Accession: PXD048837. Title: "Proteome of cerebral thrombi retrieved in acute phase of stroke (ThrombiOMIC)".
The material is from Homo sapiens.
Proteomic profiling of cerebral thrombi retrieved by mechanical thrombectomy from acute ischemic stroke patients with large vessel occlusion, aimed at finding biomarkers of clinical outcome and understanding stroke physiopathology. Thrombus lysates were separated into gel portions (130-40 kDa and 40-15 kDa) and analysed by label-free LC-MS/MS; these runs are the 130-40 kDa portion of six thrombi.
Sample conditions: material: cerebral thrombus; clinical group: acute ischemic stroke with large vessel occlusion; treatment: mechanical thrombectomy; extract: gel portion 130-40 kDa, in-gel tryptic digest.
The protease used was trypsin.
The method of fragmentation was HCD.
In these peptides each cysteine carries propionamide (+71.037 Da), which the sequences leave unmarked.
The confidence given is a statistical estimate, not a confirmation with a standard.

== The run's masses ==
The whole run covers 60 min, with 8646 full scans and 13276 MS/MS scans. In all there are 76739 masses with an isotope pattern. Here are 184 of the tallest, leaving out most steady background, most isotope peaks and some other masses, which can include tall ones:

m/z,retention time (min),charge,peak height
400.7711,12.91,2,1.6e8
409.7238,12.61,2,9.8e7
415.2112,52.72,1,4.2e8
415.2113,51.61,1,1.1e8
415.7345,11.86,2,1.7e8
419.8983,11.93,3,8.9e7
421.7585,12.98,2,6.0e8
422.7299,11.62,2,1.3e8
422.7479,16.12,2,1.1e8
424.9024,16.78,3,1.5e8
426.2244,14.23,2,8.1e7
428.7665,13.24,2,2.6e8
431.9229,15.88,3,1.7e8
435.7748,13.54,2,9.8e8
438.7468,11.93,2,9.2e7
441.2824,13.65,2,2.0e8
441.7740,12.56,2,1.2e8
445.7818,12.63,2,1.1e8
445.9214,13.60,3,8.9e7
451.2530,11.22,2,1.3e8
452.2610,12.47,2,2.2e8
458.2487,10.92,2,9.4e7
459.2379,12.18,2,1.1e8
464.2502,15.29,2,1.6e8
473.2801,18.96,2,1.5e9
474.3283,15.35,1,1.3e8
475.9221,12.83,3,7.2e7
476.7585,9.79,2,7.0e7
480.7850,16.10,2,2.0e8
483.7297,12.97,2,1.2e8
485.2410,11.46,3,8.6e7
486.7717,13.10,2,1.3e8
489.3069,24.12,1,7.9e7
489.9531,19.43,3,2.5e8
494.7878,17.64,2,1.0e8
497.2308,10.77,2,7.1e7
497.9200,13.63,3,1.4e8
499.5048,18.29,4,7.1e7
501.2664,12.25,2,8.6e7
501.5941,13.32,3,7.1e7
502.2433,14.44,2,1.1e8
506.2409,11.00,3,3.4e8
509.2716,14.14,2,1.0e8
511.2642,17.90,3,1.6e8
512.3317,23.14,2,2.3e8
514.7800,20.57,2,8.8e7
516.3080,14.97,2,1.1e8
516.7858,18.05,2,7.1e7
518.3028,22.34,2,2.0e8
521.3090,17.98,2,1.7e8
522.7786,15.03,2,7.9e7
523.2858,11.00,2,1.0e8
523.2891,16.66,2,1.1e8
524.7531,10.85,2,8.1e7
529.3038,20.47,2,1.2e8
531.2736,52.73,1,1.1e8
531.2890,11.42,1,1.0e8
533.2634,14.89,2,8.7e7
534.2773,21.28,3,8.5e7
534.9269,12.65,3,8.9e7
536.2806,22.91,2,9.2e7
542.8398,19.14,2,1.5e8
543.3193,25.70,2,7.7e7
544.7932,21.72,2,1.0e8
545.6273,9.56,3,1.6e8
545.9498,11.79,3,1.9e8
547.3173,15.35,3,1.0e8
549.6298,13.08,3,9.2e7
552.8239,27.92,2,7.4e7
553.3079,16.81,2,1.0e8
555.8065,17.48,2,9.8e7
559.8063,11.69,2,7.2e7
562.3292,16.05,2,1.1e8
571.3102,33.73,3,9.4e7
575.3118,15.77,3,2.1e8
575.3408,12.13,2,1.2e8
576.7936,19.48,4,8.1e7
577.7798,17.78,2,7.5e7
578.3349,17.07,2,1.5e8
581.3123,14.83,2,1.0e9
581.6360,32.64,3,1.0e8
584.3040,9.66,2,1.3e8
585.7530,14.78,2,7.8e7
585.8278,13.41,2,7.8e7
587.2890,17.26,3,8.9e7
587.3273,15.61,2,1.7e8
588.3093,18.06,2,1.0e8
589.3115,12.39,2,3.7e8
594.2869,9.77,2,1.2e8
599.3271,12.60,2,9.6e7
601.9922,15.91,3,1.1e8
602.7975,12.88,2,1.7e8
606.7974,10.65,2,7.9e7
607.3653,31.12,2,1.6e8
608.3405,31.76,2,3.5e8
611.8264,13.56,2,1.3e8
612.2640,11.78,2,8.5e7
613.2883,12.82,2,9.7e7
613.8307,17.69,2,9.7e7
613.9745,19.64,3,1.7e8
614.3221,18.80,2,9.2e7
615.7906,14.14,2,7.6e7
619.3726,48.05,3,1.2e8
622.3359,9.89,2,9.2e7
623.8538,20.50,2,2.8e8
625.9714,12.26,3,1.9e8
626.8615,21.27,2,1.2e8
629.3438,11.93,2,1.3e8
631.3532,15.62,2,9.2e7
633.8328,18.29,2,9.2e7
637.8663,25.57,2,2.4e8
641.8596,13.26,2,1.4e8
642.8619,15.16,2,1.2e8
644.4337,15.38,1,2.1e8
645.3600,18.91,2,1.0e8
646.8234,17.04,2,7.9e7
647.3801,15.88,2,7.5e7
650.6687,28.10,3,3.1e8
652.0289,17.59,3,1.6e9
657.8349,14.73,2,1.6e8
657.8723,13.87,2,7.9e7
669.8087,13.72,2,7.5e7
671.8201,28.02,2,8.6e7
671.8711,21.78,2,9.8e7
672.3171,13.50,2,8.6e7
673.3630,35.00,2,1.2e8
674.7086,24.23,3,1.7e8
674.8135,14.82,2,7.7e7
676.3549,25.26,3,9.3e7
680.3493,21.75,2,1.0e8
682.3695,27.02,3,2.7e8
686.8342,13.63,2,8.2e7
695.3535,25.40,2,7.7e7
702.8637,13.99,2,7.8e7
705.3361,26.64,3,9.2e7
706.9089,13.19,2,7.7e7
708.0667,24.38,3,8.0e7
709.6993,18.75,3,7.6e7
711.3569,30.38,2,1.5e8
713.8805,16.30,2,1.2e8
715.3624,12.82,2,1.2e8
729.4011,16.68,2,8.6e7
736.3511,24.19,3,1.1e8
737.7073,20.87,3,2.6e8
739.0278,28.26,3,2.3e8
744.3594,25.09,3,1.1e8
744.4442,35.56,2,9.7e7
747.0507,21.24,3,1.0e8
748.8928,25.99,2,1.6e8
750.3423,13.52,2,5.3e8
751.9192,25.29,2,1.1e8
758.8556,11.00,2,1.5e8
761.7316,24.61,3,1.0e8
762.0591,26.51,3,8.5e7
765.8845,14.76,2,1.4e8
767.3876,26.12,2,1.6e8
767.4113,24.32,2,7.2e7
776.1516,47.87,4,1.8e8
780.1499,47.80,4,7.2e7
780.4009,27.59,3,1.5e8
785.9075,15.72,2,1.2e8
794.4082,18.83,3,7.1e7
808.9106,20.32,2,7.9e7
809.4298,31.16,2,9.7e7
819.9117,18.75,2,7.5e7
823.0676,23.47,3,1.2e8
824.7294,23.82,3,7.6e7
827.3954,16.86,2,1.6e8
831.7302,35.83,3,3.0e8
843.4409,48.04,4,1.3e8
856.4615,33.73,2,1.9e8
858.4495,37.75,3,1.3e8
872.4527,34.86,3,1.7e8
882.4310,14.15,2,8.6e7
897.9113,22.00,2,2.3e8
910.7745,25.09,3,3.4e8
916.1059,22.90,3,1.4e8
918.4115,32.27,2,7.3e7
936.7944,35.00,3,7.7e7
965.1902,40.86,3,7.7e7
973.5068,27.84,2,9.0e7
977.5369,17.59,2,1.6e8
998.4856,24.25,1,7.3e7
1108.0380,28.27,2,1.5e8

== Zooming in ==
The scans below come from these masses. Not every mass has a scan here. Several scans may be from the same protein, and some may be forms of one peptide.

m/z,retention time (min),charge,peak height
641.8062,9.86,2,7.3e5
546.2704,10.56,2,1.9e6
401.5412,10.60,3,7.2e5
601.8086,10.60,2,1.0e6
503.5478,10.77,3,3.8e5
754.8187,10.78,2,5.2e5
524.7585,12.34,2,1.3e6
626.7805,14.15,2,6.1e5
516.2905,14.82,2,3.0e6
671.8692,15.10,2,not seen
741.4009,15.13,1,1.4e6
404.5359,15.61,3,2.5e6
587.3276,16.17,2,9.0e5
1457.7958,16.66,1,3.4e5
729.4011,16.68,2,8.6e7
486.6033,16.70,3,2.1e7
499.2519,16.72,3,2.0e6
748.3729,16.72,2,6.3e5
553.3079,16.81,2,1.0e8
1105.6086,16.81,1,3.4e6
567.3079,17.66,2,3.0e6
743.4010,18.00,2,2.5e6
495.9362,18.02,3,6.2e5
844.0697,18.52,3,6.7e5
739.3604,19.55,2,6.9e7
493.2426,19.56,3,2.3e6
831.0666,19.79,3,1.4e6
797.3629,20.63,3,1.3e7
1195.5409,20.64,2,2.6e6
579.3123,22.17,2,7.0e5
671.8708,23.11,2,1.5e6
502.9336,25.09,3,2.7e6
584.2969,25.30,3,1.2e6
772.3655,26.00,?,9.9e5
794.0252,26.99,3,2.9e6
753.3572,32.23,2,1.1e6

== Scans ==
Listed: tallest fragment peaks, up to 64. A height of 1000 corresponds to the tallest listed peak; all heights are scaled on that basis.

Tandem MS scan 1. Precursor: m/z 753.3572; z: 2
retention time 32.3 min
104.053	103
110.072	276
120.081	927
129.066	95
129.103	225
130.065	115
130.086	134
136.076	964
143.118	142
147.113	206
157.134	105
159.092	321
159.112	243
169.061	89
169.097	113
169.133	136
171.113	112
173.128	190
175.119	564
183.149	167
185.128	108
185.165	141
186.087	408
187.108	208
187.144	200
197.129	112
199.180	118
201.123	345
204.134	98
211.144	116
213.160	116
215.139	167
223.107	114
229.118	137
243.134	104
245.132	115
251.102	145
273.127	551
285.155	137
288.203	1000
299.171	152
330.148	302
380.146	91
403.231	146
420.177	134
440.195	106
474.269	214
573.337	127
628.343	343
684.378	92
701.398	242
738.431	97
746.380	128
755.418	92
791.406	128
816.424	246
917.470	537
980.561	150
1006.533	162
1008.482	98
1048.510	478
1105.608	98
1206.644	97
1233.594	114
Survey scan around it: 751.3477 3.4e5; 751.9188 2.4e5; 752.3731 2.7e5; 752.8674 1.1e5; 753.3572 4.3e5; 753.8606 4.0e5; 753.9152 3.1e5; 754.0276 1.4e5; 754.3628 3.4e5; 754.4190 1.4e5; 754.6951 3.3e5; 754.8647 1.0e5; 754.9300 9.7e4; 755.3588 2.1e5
Peptide matches:
1. (+27.99)-MLGQMTDQVADLR (70%)
Explained peaks: 104.053 is Imm-M; 175.119 is y1; 245.132 is a2; 273.127 is b2; 288.203 is y2; 299.171 is int LGQ; 330.148 is b3; 403.231 is y3; 440.195 is b4-H2O; 474.269 is y4; 573.337 is y5; 684.378 is y6-NH3; 701.398 is y6; 816.424 is y7; 917.470 is y8; 1048.510 is y9; 1233.594 is y11

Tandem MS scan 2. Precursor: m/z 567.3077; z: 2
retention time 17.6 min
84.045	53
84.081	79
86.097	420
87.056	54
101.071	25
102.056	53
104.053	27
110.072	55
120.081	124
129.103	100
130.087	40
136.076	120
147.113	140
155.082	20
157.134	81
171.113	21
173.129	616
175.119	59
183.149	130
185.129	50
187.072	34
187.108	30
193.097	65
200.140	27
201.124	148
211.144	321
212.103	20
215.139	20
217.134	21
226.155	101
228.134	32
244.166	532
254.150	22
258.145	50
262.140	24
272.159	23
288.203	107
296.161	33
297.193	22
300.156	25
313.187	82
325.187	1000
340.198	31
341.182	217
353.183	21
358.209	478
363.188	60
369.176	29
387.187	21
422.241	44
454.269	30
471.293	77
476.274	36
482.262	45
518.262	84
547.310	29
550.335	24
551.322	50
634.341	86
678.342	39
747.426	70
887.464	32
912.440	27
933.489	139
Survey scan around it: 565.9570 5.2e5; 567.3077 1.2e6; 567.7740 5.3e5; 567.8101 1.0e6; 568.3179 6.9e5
Peptide matches:
1. SLGEISALTS(+27.99)K (85%)
Explained peaks: 84.045 is Imm-E-H2O; 84.081 is Imm-K-NH3; 86.097 is Imm-L/I; 102.056 is Imm-E; 129.103 is y1-H2O; 130.087 is y1-NH3; 147.113 is y1; 173.129 is a2; 201.124 is b2; 254.150 is int ISA-H2O; 258.145 is b3; 262.140 is y2; 272.159 is int ISA; 300.156 is int LGE; 363.188 is y3; 369.176 is b4-H2O; 387.187 is b4; 476.274 is y4; 482.262 is b5-H2O; 547.310 is y5; 634.341 is y6; 747.426 is y7; 933.489 is y9

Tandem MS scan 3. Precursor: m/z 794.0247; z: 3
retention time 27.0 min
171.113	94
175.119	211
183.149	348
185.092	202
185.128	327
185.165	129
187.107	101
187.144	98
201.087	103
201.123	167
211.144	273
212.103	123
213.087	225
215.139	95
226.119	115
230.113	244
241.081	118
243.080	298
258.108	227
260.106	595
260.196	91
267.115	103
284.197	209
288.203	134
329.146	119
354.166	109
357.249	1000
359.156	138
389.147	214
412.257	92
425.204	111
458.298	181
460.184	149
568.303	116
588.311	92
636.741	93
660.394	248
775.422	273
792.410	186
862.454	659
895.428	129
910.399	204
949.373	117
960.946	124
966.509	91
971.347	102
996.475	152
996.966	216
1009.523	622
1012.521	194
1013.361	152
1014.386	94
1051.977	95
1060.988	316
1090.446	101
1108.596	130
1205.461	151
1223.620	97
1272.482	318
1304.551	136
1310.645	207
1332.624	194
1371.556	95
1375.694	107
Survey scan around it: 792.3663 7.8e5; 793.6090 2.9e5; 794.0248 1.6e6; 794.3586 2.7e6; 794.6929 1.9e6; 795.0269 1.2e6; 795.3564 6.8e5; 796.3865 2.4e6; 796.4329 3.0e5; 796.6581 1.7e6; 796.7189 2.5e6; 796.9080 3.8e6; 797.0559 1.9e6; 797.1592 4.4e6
Peptide matches:
1. MQEAMTQEVSDVFSDTTTPIK with a sodium ion in place of a proton (+21.982 Da); the site is not settled (90%)
Explained peaks: 183.149 is int PI-CO; 187.107 is int VS; 201.087 is int EA; 211.144 is int PI; 212.103 is int TQ-H2O; 230.113 is int TQ; 243.080 is b2-NH3; 258.108 is int QE; 260.106 is b2; 260.196 is y2; 329.146 is int QEA; 357.249 is y3; 359.156 is int TQE; 389.147 is b3; 458.298 is y4; 460.184 is b4; 660.394 is y6; 775.422 is y7; 862.454 is y8; 895.428 is y16²⁺; 949.373 is b8; 960.946 is y17²⁺; 996.475 is y18²⁺; 1009.523 is y9; 1051.977 is y19-H2O²⁺; 1060.988 is y19²⁺; 1108.596 is y10; 1272.482 is b11; 1332.624 is y12; 1371.556 is b12

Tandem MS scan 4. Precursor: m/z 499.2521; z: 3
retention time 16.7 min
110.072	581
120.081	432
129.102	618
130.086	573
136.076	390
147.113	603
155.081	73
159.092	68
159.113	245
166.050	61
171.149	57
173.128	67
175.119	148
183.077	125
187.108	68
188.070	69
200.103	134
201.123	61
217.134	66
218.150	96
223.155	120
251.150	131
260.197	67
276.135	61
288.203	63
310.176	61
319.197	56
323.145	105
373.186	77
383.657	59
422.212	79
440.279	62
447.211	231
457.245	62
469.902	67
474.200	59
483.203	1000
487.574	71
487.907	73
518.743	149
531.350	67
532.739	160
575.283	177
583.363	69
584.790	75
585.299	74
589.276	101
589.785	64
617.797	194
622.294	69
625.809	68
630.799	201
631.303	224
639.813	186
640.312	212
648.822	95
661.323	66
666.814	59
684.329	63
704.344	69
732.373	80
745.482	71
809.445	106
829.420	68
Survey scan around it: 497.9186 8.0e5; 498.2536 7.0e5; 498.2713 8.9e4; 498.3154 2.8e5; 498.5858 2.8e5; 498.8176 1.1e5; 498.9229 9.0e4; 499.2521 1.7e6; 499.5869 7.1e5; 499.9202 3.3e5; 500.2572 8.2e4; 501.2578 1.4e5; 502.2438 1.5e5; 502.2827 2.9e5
Peptide matches:
1. AQQVSQGLDVLTAK with a calcium ion in place of two protons (+37.947 Da) (unlocalised) (90%)
Explained peaks: 129.102 is y1-H2O; 130.086 is y1-NH3; 147.113 is y1; 183.077 is b2-NH3; 200.103 is b2; 201.123 is y2-NH3; 218.150 is y2; 319.197 is y3; 531.350 is y5; 584.790 is y11²⁺; 640.312 is y12-NH3²⁺; 648.822 is y12²⁺; 684.329 is y6; 704.344 is y13-NH3²⁺

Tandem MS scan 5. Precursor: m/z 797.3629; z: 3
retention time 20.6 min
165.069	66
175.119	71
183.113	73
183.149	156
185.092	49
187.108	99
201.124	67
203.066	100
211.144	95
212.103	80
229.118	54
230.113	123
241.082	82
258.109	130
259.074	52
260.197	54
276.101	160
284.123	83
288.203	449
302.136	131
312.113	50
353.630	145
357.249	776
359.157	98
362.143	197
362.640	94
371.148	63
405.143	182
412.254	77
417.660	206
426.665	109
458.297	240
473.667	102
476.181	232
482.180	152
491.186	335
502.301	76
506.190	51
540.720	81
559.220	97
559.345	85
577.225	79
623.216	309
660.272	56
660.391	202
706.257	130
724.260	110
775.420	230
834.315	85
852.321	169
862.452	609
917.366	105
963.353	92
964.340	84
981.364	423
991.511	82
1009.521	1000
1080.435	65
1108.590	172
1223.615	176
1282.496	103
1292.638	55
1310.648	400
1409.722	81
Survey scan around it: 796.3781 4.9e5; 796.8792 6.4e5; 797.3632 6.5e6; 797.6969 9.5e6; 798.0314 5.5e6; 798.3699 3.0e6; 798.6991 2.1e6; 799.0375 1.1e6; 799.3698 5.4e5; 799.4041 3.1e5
Relative to scan 3, the neutral mass is about 10.01 Da heavier. The peaks in common include scan 3's y2, y3, y4, y6, y7, y8, y9 and y10. Shifted by that mass: scan 3's b11 to 1282.496.
Peptide matches:
1. M(+15.99)QEAM(+15.99)TQEVSDVFSDTTTPIK (99%)
Explained peaks: 183.149 is int PI-CO; 187.108 is int VS; 201.124 is int EV-CO; 203.066 is int SD; 211.144 is int PI; 212.103 is b2-CH4SO; 229.118 is int EV; 230.113 is int TQ; 258.109 is int QE; 259.074 is b2-NH3; 260.197 is y2; 276.101 is b2; 284.123 is int VSD-H2O; 302.136 is int VSD; 357.249 is y3; 359.157 is int TQE; 405.143 is b3; 458.297 is y4; 476.181 is b4; 506.190 is int M(+15.99)TQE; 559.220 is b5-CH4SO; 559.345 is y5; 623.216 is b5; 660.391 is y6; 706.257 is b6-H2O; 724.260 is b6; 775.420 is y7; 834.315 is b7-H2O; 852.321 is b7; 862.452 is y8; 917.366 is b8-CH4SO; 963.353 is b8-H2O; 964.340 is b8-NH3; 981.364 is b8; 991.511 is y9-H2O; 1009.521 is y9; 1080.435 is b9; 1108.590 is y10; 1223.615 is y11; 1282.496 is b11; 1292.638 is y12-H2O; 1310.648 is y12; 1409.722 is y13

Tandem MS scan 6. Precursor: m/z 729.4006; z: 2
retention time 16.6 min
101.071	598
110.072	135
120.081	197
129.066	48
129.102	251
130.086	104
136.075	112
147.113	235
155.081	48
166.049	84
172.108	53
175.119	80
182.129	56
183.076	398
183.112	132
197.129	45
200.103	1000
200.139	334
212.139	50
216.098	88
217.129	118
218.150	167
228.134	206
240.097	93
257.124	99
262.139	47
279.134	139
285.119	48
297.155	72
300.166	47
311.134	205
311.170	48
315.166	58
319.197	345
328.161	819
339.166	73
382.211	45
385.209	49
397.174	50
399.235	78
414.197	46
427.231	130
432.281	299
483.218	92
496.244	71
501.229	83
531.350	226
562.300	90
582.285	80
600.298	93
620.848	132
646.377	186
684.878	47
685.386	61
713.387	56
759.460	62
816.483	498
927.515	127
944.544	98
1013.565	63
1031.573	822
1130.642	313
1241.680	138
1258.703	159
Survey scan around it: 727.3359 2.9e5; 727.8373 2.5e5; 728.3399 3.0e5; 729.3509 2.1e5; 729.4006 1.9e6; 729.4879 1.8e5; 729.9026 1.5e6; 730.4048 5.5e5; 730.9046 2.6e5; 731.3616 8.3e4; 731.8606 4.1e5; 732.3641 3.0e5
Compared with scan 4, this peptide measures about 37.95 Da lighter. The peaks in common include scan 4's b2, y1, y2, y3 and y5. Moved by the same mass: scan 4's y6 to 646.377.
Peptide matches:
1. AQQVSQGLDVLTAK (99%)
Explained peaks: 101.071 is Imm-Q; 129.102 is y1-H2O; 130.086 is y1-NH3; 147.113 is y1; 172.108 is a2; 183.076 is b2-NH3; 200.103 is b2; 200.139 is y2-H2O; 216.098 is int SQ; 218.150 is y2; 228.134 is int QV; 257.124 is int QQ; 297.155 is int QVS-H2O; 300.166 is a3; 311.134 is b3-NH3; 315.166 is int QVS; 319.197 is y3; 328.161 is b3; 385.209 is int GLDV; 399.235 is a4; 414.197 is int QGLD; 427.231 is b4; 432.281 is y4; 531.350 is y5; 620.848 is y12-H2O²⁺; 646.377 is y6; 684.878 is y13-H2O²⁺; 685.386 is y13-H2O²⁺ isotope; 759.460 is y7; 816.483 is y8; 927.515 is y9-NH3; 944.544 is y9; 1013.565 is y10-H2O; 1031.573 is y10; 1130.642 is y11; 1241.680 is y12-NH3; 1258.703 is y12

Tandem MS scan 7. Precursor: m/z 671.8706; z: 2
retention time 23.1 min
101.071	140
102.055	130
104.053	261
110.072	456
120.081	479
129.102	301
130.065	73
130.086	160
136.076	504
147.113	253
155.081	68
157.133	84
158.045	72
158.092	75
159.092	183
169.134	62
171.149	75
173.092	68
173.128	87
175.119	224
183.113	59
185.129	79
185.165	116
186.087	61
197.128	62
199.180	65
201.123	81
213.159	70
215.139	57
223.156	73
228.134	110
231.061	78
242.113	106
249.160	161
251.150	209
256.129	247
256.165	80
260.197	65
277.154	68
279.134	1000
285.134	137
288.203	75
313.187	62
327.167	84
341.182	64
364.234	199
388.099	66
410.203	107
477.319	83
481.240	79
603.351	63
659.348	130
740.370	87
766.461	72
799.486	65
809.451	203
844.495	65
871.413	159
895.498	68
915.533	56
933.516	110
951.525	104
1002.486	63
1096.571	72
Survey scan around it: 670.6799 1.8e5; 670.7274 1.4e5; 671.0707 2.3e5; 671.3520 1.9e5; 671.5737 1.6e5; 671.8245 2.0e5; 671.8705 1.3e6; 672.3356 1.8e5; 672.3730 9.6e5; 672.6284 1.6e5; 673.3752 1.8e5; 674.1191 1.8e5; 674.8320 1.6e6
Peptide matches:
1. (+27.99)-QVATALQNLQTK (40%)
Explained peaks: 101.071 is Imm-Q; 129.102 is y1-H2O; 130.086 is y1-NH3; 147.113 is y1; 228.134 is a2; 256.129 is b2; 327.167 is b3; 410.203 is b4-H2O; 481.240 is b5-H2O; 603.351 is y5; 844.495 is y7; 915.533 is y8

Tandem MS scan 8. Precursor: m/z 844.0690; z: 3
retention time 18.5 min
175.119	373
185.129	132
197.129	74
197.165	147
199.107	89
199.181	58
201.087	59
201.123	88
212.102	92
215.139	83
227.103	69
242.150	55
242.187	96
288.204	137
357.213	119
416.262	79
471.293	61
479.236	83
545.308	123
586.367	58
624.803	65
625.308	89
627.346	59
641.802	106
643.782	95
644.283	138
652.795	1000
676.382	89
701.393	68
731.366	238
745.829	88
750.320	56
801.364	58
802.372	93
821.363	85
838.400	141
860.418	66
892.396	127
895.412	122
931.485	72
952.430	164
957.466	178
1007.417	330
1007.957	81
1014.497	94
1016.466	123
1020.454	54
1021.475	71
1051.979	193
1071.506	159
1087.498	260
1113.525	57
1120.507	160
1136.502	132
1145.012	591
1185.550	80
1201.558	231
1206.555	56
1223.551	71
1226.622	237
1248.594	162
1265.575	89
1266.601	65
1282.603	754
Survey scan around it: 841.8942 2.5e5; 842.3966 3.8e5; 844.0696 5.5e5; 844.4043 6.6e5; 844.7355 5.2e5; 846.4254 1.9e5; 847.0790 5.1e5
Peptide matches:
1. KIDAAQNWLADPNGGPEGEEQIR with a sodium ion in place of a proton (+21.982 Da) (unlocalised) (90%)
Explained peaks: 175.119 is y1; 185.129 is int LA; 199.107 is int PE-CO; 212.102 is int PN; 227.103 is int PE; 242.150 is int QI; 242.187 is b2; 288.204 is y2; 357.213 is b3; 416.262 is y3; 479.236 is y8²⁺; 545.308 is y4; 624.803 is b11²⁺; 625.308 is b11²⁺ isotope; 627.346 is b6; 641.802 is y12²⁺; 731.366 is y6; 745.829 is y14²⁺; 802.372 is y15²⁺; 838.400 is p-NH3³⁺; 860.418 is y7; 895.412 is y16²⁺; 952.430 is y17²⁺; 957.466 is y8; 1007.957 is y18-NH3²⁺; 1016.466 is y18²⁺; 1051.979 is y19²⁺; 1071.506 is y10; 1087.498 is y20²⁺; 1136.502 is y21-NH3²⁺; 1145.012 is y21²⁺; 1185.550 is y11; 1201.558 is y22²⁺; 1248.594 is b11; 1265.575 is y12-NH3; 1282.603 is y12

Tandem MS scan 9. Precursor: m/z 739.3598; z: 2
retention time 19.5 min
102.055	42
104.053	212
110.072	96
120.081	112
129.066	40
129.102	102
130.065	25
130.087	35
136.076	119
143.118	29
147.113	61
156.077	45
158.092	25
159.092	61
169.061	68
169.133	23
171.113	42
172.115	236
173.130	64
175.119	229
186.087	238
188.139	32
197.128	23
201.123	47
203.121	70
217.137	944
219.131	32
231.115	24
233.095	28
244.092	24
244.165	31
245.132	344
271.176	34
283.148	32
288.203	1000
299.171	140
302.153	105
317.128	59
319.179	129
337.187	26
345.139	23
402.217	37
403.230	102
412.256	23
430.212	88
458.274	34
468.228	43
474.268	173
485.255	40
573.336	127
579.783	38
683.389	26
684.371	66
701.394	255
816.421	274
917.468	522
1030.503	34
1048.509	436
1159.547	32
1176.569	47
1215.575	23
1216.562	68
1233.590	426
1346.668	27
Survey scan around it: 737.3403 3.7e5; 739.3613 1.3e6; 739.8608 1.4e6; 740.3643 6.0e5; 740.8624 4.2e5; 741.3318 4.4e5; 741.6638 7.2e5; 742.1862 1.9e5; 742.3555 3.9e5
Peptide matches:
1. MLGQMTDQVADLR (99%)
Explained peaks: 104.053 is Imm-M; 143.118 is int LG-CO; 158.092 is y1-NH3; 171.113 is int LG; 175.119 is y1; 186.087 is int GQ; 217.137 is a2; 233.095 is int MT; 244.092 is int DQ; 245.132 is b2; 271.176 is y2-NH3; 288.203 is y2; 299.171 is int LGQ; 302.153 is b3; 317.128 is int GQM; 345.139 is int TDQ; 402.217 is a4; 403.230 is y3; 430.212 is b4; 474.268 is y4; 573.336 is y5; 579.783 is y10-H2O²⁺; 683.389 is y6-H2O; 684.371 is y6-NH3; 701.394 is y6; 816.421 is y7; 917.468 is y8; 1030.503 is y9-H2O; 1048.509 is y9; 1159.547 is y10-NH3; 1176.569 is y10; 1215.575 is y11-H2O; 1216.562 is y11-NH3; 1233.590 is y11; 1346.668 is y12

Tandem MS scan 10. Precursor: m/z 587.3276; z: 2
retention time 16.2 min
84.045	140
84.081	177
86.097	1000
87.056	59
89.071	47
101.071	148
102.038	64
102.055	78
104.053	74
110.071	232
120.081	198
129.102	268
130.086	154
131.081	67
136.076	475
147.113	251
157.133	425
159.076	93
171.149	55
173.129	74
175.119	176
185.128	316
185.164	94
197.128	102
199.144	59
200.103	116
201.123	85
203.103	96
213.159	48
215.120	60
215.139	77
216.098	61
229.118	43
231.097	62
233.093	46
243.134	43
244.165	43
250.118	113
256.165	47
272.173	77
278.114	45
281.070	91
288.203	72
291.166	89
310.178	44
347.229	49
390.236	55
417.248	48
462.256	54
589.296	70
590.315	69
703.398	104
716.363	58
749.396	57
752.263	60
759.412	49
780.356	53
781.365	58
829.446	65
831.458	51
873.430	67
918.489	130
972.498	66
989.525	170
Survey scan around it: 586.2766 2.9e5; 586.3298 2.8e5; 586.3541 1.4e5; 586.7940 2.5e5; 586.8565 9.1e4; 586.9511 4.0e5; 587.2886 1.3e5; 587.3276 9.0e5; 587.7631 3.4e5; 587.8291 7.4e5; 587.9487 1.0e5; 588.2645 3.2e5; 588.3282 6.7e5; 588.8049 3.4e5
Peptide matches:
1. ALASQLQDSLK (99%)
Explained peaks: 84.045 is Imm-Q-NH3; 84.081 is Imm-K-NH3; 86.097 is Imm-L/I; 101.071 is Imm-Q; 129.102 is y1-H2O; 130.086 is y1-NH3; 147.113 is y1; 157.133 is a2; 185.128 is b2; 256.165 is b3; 347.229 is y3; 462.256 is y4; 590.315 is y5; 703.398 is y6; 831.458 is y7; 918.489 is y8; 972.498 is y9-NH3; 989.525 is y9

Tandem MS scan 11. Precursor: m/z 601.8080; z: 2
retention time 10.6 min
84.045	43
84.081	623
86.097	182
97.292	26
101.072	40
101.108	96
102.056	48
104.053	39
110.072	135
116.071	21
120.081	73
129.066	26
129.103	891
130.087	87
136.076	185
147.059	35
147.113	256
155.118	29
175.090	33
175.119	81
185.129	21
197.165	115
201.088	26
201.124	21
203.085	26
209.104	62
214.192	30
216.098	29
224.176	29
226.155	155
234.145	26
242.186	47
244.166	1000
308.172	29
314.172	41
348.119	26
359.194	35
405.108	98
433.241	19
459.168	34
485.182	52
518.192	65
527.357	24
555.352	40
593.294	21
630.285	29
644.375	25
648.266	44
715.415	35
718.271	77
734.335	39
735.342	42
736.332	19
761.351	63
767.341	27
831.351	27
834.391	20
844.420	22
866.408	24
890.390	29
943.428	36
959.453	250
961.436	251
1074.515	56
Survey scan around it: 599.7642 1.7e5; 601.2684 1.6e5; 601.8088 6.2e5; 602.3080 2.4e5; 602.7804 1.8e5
Peptide matches:
1. KIAELCDDPK (99%)
Explained peaks: 84.045 is Imm-E-H2O; 84.081 is Imm-K-NH3; 86.097 is Imm-L/I; 101.108 is a1; 102.056 is Imm-E; 129.103 is y1-H2O; 130.087 is y1-NH3; 147.113 is y1; 185.129 is int IA; 201.088 is int AE; 214.192 is a2; 224.176 is b2-H2O; 226.155 is y2-H2O; 242.186 is b2; 244.166 is y2; 314.172 is int IAE; 359.194 is y3; 405.108 is int CDD; 518.192 is int LCDD; 527.357 is a5; 555.352 is b5; 593.294 is p-NH3²⁺; 648.266 is y5; 761.351 is y6; 844.420 is b7; 890.390 is y7; 943.428 is y8-H2O; 959.453 is b8; 961.436 is y8; 1074.515 is y9

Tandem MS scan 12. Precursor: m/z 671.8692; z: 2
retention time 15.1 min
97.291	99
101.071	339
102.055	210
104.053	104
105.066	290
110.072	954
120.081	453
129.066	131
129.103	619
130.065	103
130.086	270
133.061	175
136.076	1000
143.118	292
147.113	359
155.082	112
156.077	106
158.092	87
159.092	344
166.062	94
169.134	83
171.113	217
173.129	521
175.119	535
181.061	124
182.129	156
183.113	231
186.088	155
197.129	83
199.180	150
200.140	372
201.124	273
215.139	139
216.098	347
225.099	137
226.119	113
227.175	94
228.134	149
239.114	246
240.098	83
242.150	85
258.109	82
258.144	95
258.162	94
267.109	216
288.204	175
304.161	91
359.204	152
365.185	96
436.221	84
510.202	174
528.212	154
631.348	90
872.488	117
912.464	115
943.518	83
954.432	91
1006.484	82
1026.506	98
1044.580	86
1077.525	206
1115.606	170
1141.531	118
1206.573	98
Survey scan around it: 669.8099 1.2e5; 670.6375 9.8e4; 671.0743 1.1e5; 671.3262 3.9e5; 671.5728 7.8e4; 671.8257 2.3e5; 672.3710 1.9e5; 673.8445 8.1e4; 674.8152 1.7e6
Peptide matches:
1. QVATALQNLQT(+27.99)K (75%)
Explained peaks: 101.071 is a1; 129.103 is y1-H2O; 130.086 is y1-NH3; 147.113 is y1; 200.140 is a2; 228.134 is b2; 258.144 is y2-H2O; 631.348 is y5; 872.488 is y7; 943.518 is y8; 1044.580 is y9; 1115.606 is y10

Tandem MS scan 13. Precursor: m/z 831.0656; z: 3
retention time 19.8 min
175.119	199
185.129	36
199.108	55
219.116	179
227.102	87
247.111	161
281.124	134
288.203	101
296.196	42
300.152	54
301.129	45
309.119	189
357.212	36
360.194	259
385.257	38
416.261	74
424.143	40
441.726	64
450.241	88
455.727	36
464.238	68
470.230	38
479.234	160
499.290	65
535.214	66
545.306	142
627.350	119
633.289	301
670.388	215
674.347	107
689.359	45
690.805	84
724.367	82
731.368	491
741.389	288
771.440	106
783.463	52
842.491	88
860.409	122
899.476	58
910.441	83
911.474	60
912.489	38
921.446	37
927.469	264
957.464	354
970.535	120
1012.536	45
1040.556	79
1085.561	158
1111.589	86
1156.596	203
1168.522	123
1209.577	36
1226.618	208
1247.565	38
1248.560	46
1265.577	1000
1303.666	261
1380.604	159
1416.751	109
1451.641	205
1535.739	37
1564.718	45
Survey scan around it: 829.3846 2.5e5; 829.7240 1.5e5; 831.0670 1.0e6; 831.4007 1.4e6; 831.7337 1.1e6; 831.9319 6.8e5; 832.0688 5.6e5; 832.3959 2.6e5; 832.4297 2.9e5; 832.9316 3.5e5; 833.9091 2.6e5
Against scan 8, the neutral mass is about 39.01 Da lighter. The peaks in common include scan 8's y1, y2, y3, y4, y6, y7, y8 and y8²⁺.
Peptide matches:
1. KIDAAQNWLADPN(-17.03)GGPEGEEQIR (70%)
Explained peaks: 175.119 is y1; 185.129 is int LA; 199.108 is int PE-CO; 227.102 is int PE; 288.203 is y2; 301.129 is int NW; 309.119 is int PN(-17.03)GG; 357.212 is b3; 416.261 is y3; 455.727 is b8-NH3²⁺; 464.238 is b8²⁺; 470.230 is y8-H2O²⁺; 479.234 is y8²⁺; 499.290 is b5; 535.214 is int PN(-17.03)GGPE; 545.306 is y4; 627.350 is b6; 633.289 is y12²⁺; 674.347 is y5; 690.805 is y13²⁺; 724.367 is b7-NH3; 731.368 is y6; 741.389 is b7; 860.409 is y7; 899.476 is a8; 910.441 is b8-NH3; 927.469 is b8; 957.464 is y8; 1040.556 is b9; 1111.589 is b10; 1168.522 is y11; 1226.618 is b11; 1247.565 is y12-H2O; 1248.560 is y12-NH3; 1265.577 is y12; 1380.604 is y13; 1451.641 is y14; 1564.718 is y15

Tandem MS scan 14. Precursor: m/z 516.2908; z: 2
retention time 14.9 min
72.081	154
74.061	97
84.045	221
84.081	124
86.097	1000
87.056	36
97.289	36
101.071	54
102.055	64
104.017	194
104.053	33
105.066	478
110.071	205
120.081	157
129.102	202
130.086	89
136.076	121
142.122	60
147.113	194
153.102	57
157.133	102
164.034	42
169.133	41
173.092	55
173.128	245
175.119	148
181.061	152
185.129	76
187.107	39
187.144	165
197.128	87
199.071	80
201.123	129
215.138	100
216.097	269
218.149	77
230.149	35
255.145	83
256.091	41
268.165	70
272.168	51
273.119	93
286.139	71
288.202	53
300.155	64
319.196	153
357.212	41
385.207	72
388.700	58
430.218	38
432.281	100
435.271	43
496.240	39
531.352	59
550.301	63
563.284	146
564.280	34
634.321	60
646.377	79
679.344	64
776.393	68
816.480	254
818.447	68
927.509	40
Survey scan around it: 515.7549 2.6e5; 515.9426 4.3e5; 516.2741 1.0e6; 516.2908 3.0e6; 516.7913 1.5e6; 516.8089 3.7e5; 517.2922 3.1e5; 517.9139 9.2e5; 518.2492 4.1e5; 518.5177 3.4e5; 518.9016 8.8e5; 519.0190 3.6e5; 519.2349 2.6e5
Compared with scan 6, the neutral mass is about 426.22 Da lighter. Recurring here: scan 6's y1, y2, y3, y4, y5, y6 and y8.
Peptide matches:
1. SQGLDVLTAK (99%)
Explained peaks: 72.081 is Imm-V; 74.061 is Imm-T; 84.045 is Imm-Q-NH3; 84.081 is Imm-K-NH3; 86.097 is Imm-L/I; 101.071 is Imm-Q; 129.102 is y1-H2O; 130.086 is y1-NH3; 147.113 is y1; 199.071 is b2-NH3; 201.123 is y2-NH3; 216.097 is b2; 218.149 is y2; 256.091 is b3-NH3; 273.119 is b3; 286.139 is int GLD; 319.196 is y3; 385.207 is int GLDV; 432.281 is y4; 531.352 is y5; 646.377 is y6; 816.480 is y8; 927.509 is y9-NH3

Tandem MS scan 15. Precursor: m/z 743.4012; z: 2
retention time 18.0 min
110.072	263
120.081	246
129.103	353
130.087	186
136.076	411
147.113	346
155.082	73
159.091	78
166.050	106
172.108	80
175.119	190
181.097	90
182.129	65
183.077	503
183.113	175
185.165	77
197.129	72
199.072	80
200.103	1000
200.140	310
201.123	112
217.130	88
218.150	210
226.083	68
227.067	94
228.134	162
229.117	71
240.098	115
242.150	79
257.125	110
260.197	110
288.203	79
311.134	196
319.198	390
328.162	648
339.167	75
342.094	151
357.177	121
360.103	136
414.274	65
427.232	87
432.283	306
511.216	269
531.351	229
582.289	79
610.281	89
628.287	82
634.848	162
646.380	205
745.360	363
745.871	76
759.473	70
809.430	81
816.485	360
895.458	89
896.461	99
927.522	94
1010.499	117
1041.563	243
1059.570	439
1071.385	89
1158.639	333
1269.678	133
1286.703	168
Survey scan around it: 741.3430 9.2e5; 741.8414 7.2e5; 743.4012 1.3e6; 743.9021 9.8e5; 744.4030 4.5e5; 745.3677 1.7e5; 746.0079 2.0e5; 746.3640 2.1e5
Compared with scan 6, the neutral mass is about 28.00 Da heavier. Shared peaks include that scan's b4, y1, y2, y3, y4, y5, y6 and y8. Shifted by that mass: scan 6's y10 to 1059.570, y11 to 1158.639, y12 to 1286.703.
Peptide matches:
1. AQQVS(+27.99)QGLDVLTAK (90%)
Explained peaks: 129.103 is y1-H2O; 130.087 is y1-NH3; 147.113 is y1; 172.108 is a2; 183.077 is b2-NH3; 200.103 is b2; 200.140 is y2-H2O; 201.123 is y2-NH3; 218.150 is y2; 228.134 is int QV; 229.117 is int LD; 257.125 is int QQ; 311.134 is b3-NH3; 319.198 is y3; 328.162 is b3; 414.274 is y4-H2O; 427.232 is b4; 432.283 is y4; 531.351 is y5; 634.848 is y12-H2O²⁺; 646.380 is y6; 816.485 is y8; 927.522 is y9-NH3; 1041.563 is y10-H2O; 1059.570 is y10; 1158.639 is y11; 1269.678 is y12-NH3; 1286.703 is y12

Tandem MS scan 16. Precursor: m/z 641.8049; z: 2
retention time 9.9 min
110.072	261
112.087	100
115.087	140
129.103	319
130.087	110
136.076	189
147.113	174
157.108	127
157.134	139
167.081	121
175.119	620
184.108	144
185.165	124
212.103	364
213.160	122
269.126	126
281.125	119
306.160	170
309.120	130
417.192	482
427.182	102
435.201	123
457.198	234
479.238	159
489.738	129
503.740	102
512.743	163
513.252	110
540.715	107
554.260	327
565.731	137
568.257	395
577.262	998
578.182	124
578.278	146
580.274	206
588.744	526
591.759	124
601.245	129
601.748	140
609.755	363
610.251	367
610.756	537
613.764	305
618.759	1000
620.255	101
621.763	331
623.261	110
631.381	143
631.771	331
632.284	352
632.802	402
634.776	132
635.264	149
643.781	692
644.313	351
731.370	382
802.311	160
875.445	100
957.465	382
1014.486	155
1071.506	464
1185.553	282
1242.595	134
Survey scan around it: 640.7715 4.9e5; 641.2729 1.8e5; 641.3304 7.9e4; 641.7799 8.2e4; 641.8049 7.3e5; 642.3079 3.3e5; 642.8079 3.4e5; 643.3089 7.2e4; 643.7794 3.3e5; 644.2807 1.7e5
Compared with scan 8, this peptide measures about 1247.59 Da lighter. Recurring here: scan 8's y1, y6, y8, y8²⁺, y10 and y11.
Peptide matches:
1. PNGGPEGEEQIR (99%)
Explained peaks: 112.087 is Imm-R-NH3; 157.108 is y1-H2O; 175.119 is y1; 184.108 is a2; 212.103 is b2; 269.126 is b3; 309.120 is b4-NH3; 479.238 is y8²⁺; 632.802 is p-H2O²⁺; 731.370 is y6; 957.465 is y8; 1014.486 is y9; 1071.506 is y10; 1185.553 is y11

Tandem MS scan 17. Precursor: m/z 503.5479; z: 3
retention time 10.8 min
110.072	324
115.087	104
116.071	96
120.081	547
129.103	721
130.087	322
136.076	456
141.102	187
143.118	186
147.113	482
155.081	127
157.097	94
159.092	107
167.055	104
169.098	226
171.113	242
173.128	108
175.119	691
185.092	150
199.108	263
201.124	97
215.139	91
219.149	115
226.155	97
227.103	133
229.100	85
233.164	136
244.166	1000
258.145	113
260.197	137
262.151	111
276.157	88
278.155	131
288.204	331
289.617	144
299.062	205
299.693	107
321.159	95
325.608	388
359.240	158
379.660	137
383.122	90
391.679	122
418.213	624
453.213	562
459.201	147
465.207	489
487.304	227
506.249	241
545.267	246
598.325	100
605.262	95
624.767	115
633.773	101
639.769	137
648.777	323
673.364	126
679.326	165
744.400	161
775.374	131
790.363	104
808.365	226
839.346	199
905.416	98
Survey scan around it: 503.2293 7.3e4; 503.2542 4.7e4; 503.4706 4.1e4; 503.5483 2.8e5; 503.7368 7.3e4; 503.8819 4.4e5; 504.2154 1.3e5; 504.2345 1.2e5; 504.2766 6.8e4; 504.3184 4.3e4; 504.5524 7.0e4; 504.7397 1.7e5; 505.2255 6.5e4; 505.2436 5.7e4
Peptide matches:
1. DPSASPGDAGEQAIR plus a calcium ion in place of two protons (+37.947 Da), site not determined (90%)
Explained peaks: 175.119 is y1; 185.092 is a2; 288.204 is y2; 359.240 is y3; 465.207 is y14³⁺; 487.304 is y4; 598.325 is y5-H2O; 605.262 is y12²⁺; 639.769 is y13-H2O²⁺; 648.777 is y13²⁺; 673.364 is y6; 744.400 is y7

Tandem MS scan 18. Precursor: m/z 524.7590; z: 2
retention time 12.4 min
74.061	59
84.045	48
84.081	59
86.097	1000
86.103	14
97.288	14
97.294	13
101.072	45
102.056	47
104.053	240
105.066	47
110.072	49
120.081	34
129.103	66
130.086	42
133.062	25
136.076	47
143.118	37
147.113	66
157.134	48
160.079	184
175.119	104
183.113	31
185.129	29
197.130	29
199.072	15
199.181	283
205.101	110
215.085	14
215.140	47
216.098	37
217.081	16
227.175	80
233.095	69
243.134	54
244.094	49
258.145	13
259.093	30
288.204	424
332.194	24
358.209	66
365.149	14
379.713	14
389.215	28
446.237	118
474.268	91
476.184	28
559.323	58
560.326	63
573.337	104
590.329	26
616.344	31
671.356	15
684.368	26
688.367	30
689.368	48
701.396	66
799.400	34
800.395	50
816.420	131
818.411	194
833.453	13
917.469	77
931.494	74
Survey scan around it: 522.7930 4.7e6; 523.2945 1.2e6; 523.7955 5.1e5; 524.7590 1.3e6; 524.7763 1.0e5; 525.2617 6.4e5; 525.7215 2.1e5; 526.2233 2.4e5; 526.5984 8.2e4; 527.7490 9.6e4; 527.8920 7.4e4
Relative to scan 9, the neutral mass is about 429.20 Da lighter. Recurring here: that scan's y1, y2, y4, y5, y6, y7 and y8.
Peptide matches:
1. MTDQVADLR (99%)
Explained peaks: 74.061 is Imm-T; 84.045 is Imm-Q-NH3; 86.097 is Imm-L/I; 101.072 is Imm-Q; 104.053 is Imm-M; 175.119 is y1; 199.072 is int TD-H2O; 205.101 is a2; 215.085 is b2-H2O; 216.098 is int DQ-CO; 217.081 is int TD; 233.095 is b2; 244.094 is int DQ; 288.204 is y2; 474.268 is y4; 476.184 is b4; 573.337 is y5; 684.368 is y6-NH3; 701.396 is y6; 799.400 is y7-NH3; 816.420 is y7; 917.469 is y8

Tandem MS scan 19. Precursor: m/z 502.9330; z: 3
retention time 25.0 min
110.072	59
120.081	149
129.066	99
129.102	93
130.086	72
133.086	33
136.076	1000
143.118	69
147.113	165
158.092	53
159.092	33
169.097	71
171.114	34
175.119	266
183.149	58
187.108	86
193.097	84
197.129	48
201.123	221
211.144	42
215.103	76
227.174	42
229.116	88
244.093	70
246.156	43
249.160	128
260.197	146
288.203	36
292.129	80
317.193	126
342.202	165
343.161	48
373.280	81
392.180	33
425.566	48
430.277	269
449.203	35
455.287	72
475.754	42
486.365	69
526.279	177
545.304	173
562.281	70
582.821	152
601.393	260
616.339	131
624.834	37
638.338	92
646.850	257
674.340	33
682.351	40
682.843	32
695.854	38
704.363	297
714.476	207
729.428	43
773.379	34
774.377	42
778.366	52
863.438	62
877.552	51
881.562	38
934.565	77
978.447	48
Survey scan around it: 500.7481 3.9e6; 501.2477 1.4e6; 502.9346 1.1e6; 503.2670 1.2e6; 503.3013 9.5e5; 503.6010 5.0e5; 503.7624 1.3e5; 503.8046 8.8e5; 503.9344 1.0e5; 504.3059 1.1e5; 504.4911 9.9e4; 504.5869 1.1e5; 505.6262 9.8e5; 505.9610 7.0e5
Peptide matches: none found

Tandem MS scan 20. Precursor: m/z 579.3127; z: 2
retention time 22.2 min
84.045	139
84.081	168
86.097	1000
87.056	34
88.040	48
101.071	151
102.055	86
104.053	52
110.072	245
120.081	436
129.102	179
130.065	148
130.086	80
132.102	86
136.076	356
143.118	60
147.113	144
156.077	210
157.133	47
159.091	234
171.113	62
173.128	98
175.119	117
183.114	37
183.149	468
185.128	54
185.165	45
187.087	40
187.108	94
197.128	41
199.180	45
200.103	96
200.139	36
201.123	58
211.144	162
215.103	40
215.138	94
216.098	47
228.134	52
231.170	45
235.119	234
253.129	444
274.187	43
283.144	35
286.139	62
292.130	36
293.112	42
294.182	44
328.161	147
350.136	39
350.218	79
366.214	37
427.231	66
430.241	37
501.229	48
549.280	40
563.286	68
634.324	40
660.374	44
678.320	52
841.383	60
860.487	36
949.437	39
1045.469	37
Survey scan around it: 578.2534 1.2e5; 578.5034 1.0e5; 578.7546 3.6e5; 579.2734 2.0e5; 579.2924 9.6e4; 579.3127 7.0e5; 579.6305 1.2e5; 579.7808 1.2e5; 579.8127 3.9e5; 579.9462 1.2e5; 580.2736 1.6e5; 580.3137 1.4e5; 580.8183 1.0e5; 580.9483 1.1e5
Against scan 6, this peptide measures about 300.18 Da lighter. Shared peaks include scan 6's b2, b3 and b4. Shifted by that mass: scan 6's y4 to 132.102 (y1 here), y5 to 231.170 (y2 here).
Peptide matches:
1. AQQVSQGLDVL (55%)
Explained peaks: 84.045 is Imm-Q-NH3; 86.097 is Imm-L/I; 88.040 is Imm-D; 101.071 is Imm-Q; 132.102 is y1; 200.103 is b2; 231.170 is y2; 328.161 is b3; 427.231 is b4

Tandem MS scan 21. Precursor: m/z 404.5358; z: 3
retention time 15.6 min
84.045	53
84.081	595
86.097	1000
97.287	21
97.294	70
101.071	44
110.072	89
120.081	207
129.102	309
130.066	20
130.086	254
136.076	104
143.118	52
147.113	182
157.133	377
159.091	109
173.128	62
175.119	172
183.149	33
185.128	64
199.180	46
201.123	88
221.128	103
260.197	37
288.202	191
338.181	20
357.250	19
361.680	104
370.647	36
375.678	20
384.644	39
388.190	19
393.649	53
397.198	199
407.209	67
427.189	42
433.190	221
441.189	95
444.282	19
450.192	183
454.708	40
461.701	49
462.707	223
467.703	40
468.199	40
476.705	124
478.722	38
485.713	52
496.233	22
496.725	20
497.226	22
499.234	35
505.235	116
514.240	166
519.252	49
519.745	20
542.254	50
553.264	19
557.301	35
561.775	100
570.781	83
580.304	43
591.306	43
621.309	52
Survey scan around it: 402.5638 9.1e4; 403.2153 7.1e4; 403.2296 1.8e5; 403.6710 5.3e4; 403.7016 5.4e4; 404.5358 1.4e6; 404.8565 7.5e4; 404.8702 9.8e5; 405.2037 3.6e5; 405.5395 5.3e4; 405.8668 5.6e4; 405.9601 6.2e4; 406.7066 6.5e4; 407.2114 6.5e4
Peptide matches:
1. ALASQLQDSLK + a calcium ion in place of two protons (+37.947 Da) (site open) (90%)
Explained peaks: 84.045 is Imm-Q-NH3; 84.081 is Imm-K-NH3; 86.097 is Imm-L/I; 101.071 is Imm-Q; 129.102 is y1-H2O; 130.086 is y1-NH3; 147.113 is y1; 157.133 is a2; 185.128 is b2; 260.197 is y2; 478.722 is y8²⁺; 505.235 is y9-H2O²⁺; 514.240 is y9²⁺; 561.775 is y10-H2O²⁺; 570.781 is y10²⁺

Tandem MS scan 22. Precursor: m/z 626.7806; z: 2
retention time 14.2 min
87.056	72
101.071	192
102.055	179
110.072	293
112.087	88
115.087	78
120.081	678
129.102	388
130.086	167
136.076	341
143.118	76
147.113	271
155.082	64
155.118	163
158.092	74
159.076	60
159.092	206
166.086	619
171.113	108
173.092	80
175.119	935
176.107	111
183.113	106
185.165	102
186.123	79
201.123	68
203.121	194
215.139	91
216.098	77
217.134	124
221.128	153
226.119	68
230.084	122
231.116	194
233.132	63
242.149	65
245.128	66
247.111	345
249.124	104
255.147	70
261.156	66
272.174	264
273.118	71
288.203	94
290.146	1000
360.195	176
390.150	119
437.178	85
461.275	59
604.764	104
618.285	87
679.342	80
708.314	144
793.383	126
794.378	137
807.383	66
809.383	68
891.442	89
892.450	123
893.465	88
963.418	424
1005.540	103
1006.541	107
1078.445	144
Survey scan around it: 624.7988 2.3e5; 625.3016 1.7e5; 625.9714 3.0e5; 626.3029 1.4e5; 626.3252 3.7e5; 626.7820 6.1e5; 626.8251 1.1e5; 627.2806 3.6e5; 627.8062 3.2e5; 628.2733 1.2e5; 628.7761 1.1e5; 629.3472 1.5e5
Peptide matches: unidentified

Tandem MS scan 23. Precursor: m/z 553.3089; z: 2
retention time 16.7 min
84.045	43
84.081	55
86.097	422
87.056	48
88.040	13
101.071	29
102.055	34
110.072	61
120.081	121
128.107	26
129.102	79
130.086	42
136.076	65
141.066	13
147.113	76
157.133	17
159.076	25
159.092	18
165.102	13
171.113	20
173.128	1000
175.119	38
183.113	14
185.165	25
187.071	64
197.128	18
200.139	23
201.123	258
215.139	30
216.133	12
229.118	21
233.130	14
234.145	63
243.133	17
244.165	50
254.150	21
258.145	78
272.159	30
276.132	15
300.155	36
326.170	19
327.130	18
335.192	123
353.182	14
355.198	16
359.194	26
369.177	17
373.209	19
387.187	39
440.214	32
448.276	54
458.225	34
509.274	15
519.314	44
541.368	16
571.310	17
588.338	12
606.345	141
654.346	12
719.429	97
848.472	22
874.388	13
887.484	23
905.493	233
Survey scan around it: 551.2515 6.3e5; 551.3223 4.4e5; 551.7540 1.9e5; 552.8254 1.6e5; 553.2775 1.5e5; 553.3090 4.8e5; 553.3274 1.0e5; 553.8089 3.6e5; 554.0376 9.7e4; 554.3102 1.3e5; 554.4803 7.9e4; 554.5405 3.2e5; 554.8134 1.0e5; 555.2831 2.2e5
Relative to scan 2, this peptide measures about 28.00 Da lighter. Shared peaks include scan 2's b2, b3, b4 and y1. Moved by the same mass: that scan's y2 to 234.145, y3 to 335.192, y4 to 448.276, y5 to 519.314, y6 to 606.345.
Peptide matches:
1. SLGEISALTSK (99%)
Explained peaks: 84.045 is Imm-E-H2O; 84.081 is Imm-K-NH3; 86.097 is Imm-L/I; 102.055 is Imm-E; 129.102 is y1-H2O; 130.086 is y1-NH3; 141.066 is int SA-H2O; 147.113 is y1; 159.076 is int SA; 171.113 is int LG; 173.128 is a2; 183.113 is b2-H2O; 187.071 is int GE; 197.128 is int LT-H2O; 201.123 is b2; 215.139 is int LT; 216.133 is y2-H2O; 234.145 is y2; 243.133 is int EI; 254.150 is int ISA-H2O; 258.145 is b3; 272.159 is int ISA; 300.155 is int LGE; 335.192 is y3; 359.194 is a4; 369.177 is b4-H2O; 373.209 is int SALT; 387.187 is b4; 448.276 is y4; 519.314 is y5; 588.338 is y6-H2O; 606.345 is y6; 719.429 is y7; 848.472 is y8; 887.484 is y9-H2O; 905.493 is y9

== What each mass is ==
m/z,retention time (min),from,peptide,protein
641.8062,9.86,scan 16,PNGGPEGEEQIR,VCL
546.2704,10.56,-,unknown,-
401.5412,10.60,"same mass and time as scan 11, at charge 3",KIAELCDDPK,VCL
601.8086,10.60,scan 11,KIAELCDDPK,VCL
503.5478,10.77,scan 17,DPSASPGDAGEQAIR + a calcium ion in place of two protons (+37.947 Da) (site open),VCL
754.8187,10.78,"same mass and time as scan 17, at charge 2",DPSASPGDAGEQAIR + a calcium ion in place of two protons (+37.947 Da) (site open),VCL
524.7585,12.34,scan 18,MTDQVADLR,VCL
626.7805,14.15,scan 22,unknown,-
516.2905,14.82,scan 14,SQGLDVLTAK,VCL
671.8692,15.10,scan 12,QVATALQNLQT(+27.99)K (uncertain),"VCL, if the peptide is right"
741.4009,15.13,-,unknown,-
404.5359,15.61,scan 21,"ALASQLQDSLK and a calcium ion in place of two protons (+37.947 Da), position not fixed by the fragments",VCL
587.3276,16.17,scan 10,ALASQLQDSLK,VCL
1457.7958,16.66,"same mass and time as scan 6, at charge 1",AQQVSQGLDVLTAK,VCL
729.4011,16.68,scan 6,AQQVSQGLDVLTAK,VCL
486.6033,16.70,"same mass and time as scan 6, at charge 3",AQQVSQGLDVLTAK,VCL
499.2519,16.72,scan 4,AQQVSQGLDVLTAK with a calcium ion in place of two protons (+37.947 Da) (unlocalised),VCL
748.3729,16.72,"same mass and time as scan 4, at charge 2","AQQVSQGLDVLTAK plus a calcium ion in place of two protons (+37.947 Da), site not determined",VCL
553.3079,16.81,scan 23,SLGEISALTSK,VCL
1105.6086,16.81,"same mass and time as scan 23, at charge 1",SLGEISALTSK,VCL
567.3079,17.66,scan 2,SLGEISALTS(+27.99)K,VCL
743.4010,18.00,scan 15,AQQVS(+27.99)QGLDVLTAK,VCL
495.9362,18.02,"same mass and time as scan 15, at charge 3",AQQVS(+27.99)QGLDVLTAK,VCL
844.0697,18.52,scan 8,KIDAAQNWLADPNGGPEGEEQIR with a sodium ion in place of a proton (+21.982 Da) (unlocalised),VCL
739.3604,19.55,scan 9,MLGQMTDQVADLR,VCL
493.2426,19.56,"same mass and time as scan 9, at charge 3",MLGQMTDQVADLR,VCL
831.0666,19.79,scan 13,KIDAAQNWLADPN(-17.03)GGPEGEEQIR (uncertain),"VCL, if the peptide is right"
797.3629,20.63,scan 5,M(+15.99)QEAM(+15.99)TQEVSDVFSDTTTPIK,VCL
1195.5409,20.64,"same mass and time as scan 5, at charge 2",M(+15.99)QEAM(+15.99)TQEVSDVFSDTTTPIK,VCL
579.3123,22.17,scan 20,AQQVSQGLDVL (uncertain),"VCL, if the peptide is right"
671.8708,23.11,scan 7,(+27.99)-QVATALQNLQTK (only a guess),"VCL, if the peptide is right"
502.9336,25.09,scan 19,unknown,-
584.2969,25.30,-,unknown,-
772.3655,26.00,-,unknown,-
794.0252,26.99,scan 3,MQEAMTQEVSDVFSDTTTPIK with a sodium ion in place of a proton (+21.982 Da); the site is not settled,VCL
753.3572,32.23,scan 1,(+27.99)-MLGQMTDQVADLR (uncertain),"VCL, if the peptide is right"

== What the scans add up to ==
- Scans 2, 3, 4, 5, 6, 8, 9, 10, 11, 14, 15, 16, 17, 18, 21 and 23: 11 peptides of Vinculin (VCL, P18206). These scans cover residues 286-300, 327-339, 353-366, 387-409, 417-426, 434-444, 571-581 and 587-607 of its 1134 residues. Scans 1, 7, 12, 13 and 20 may belong here too.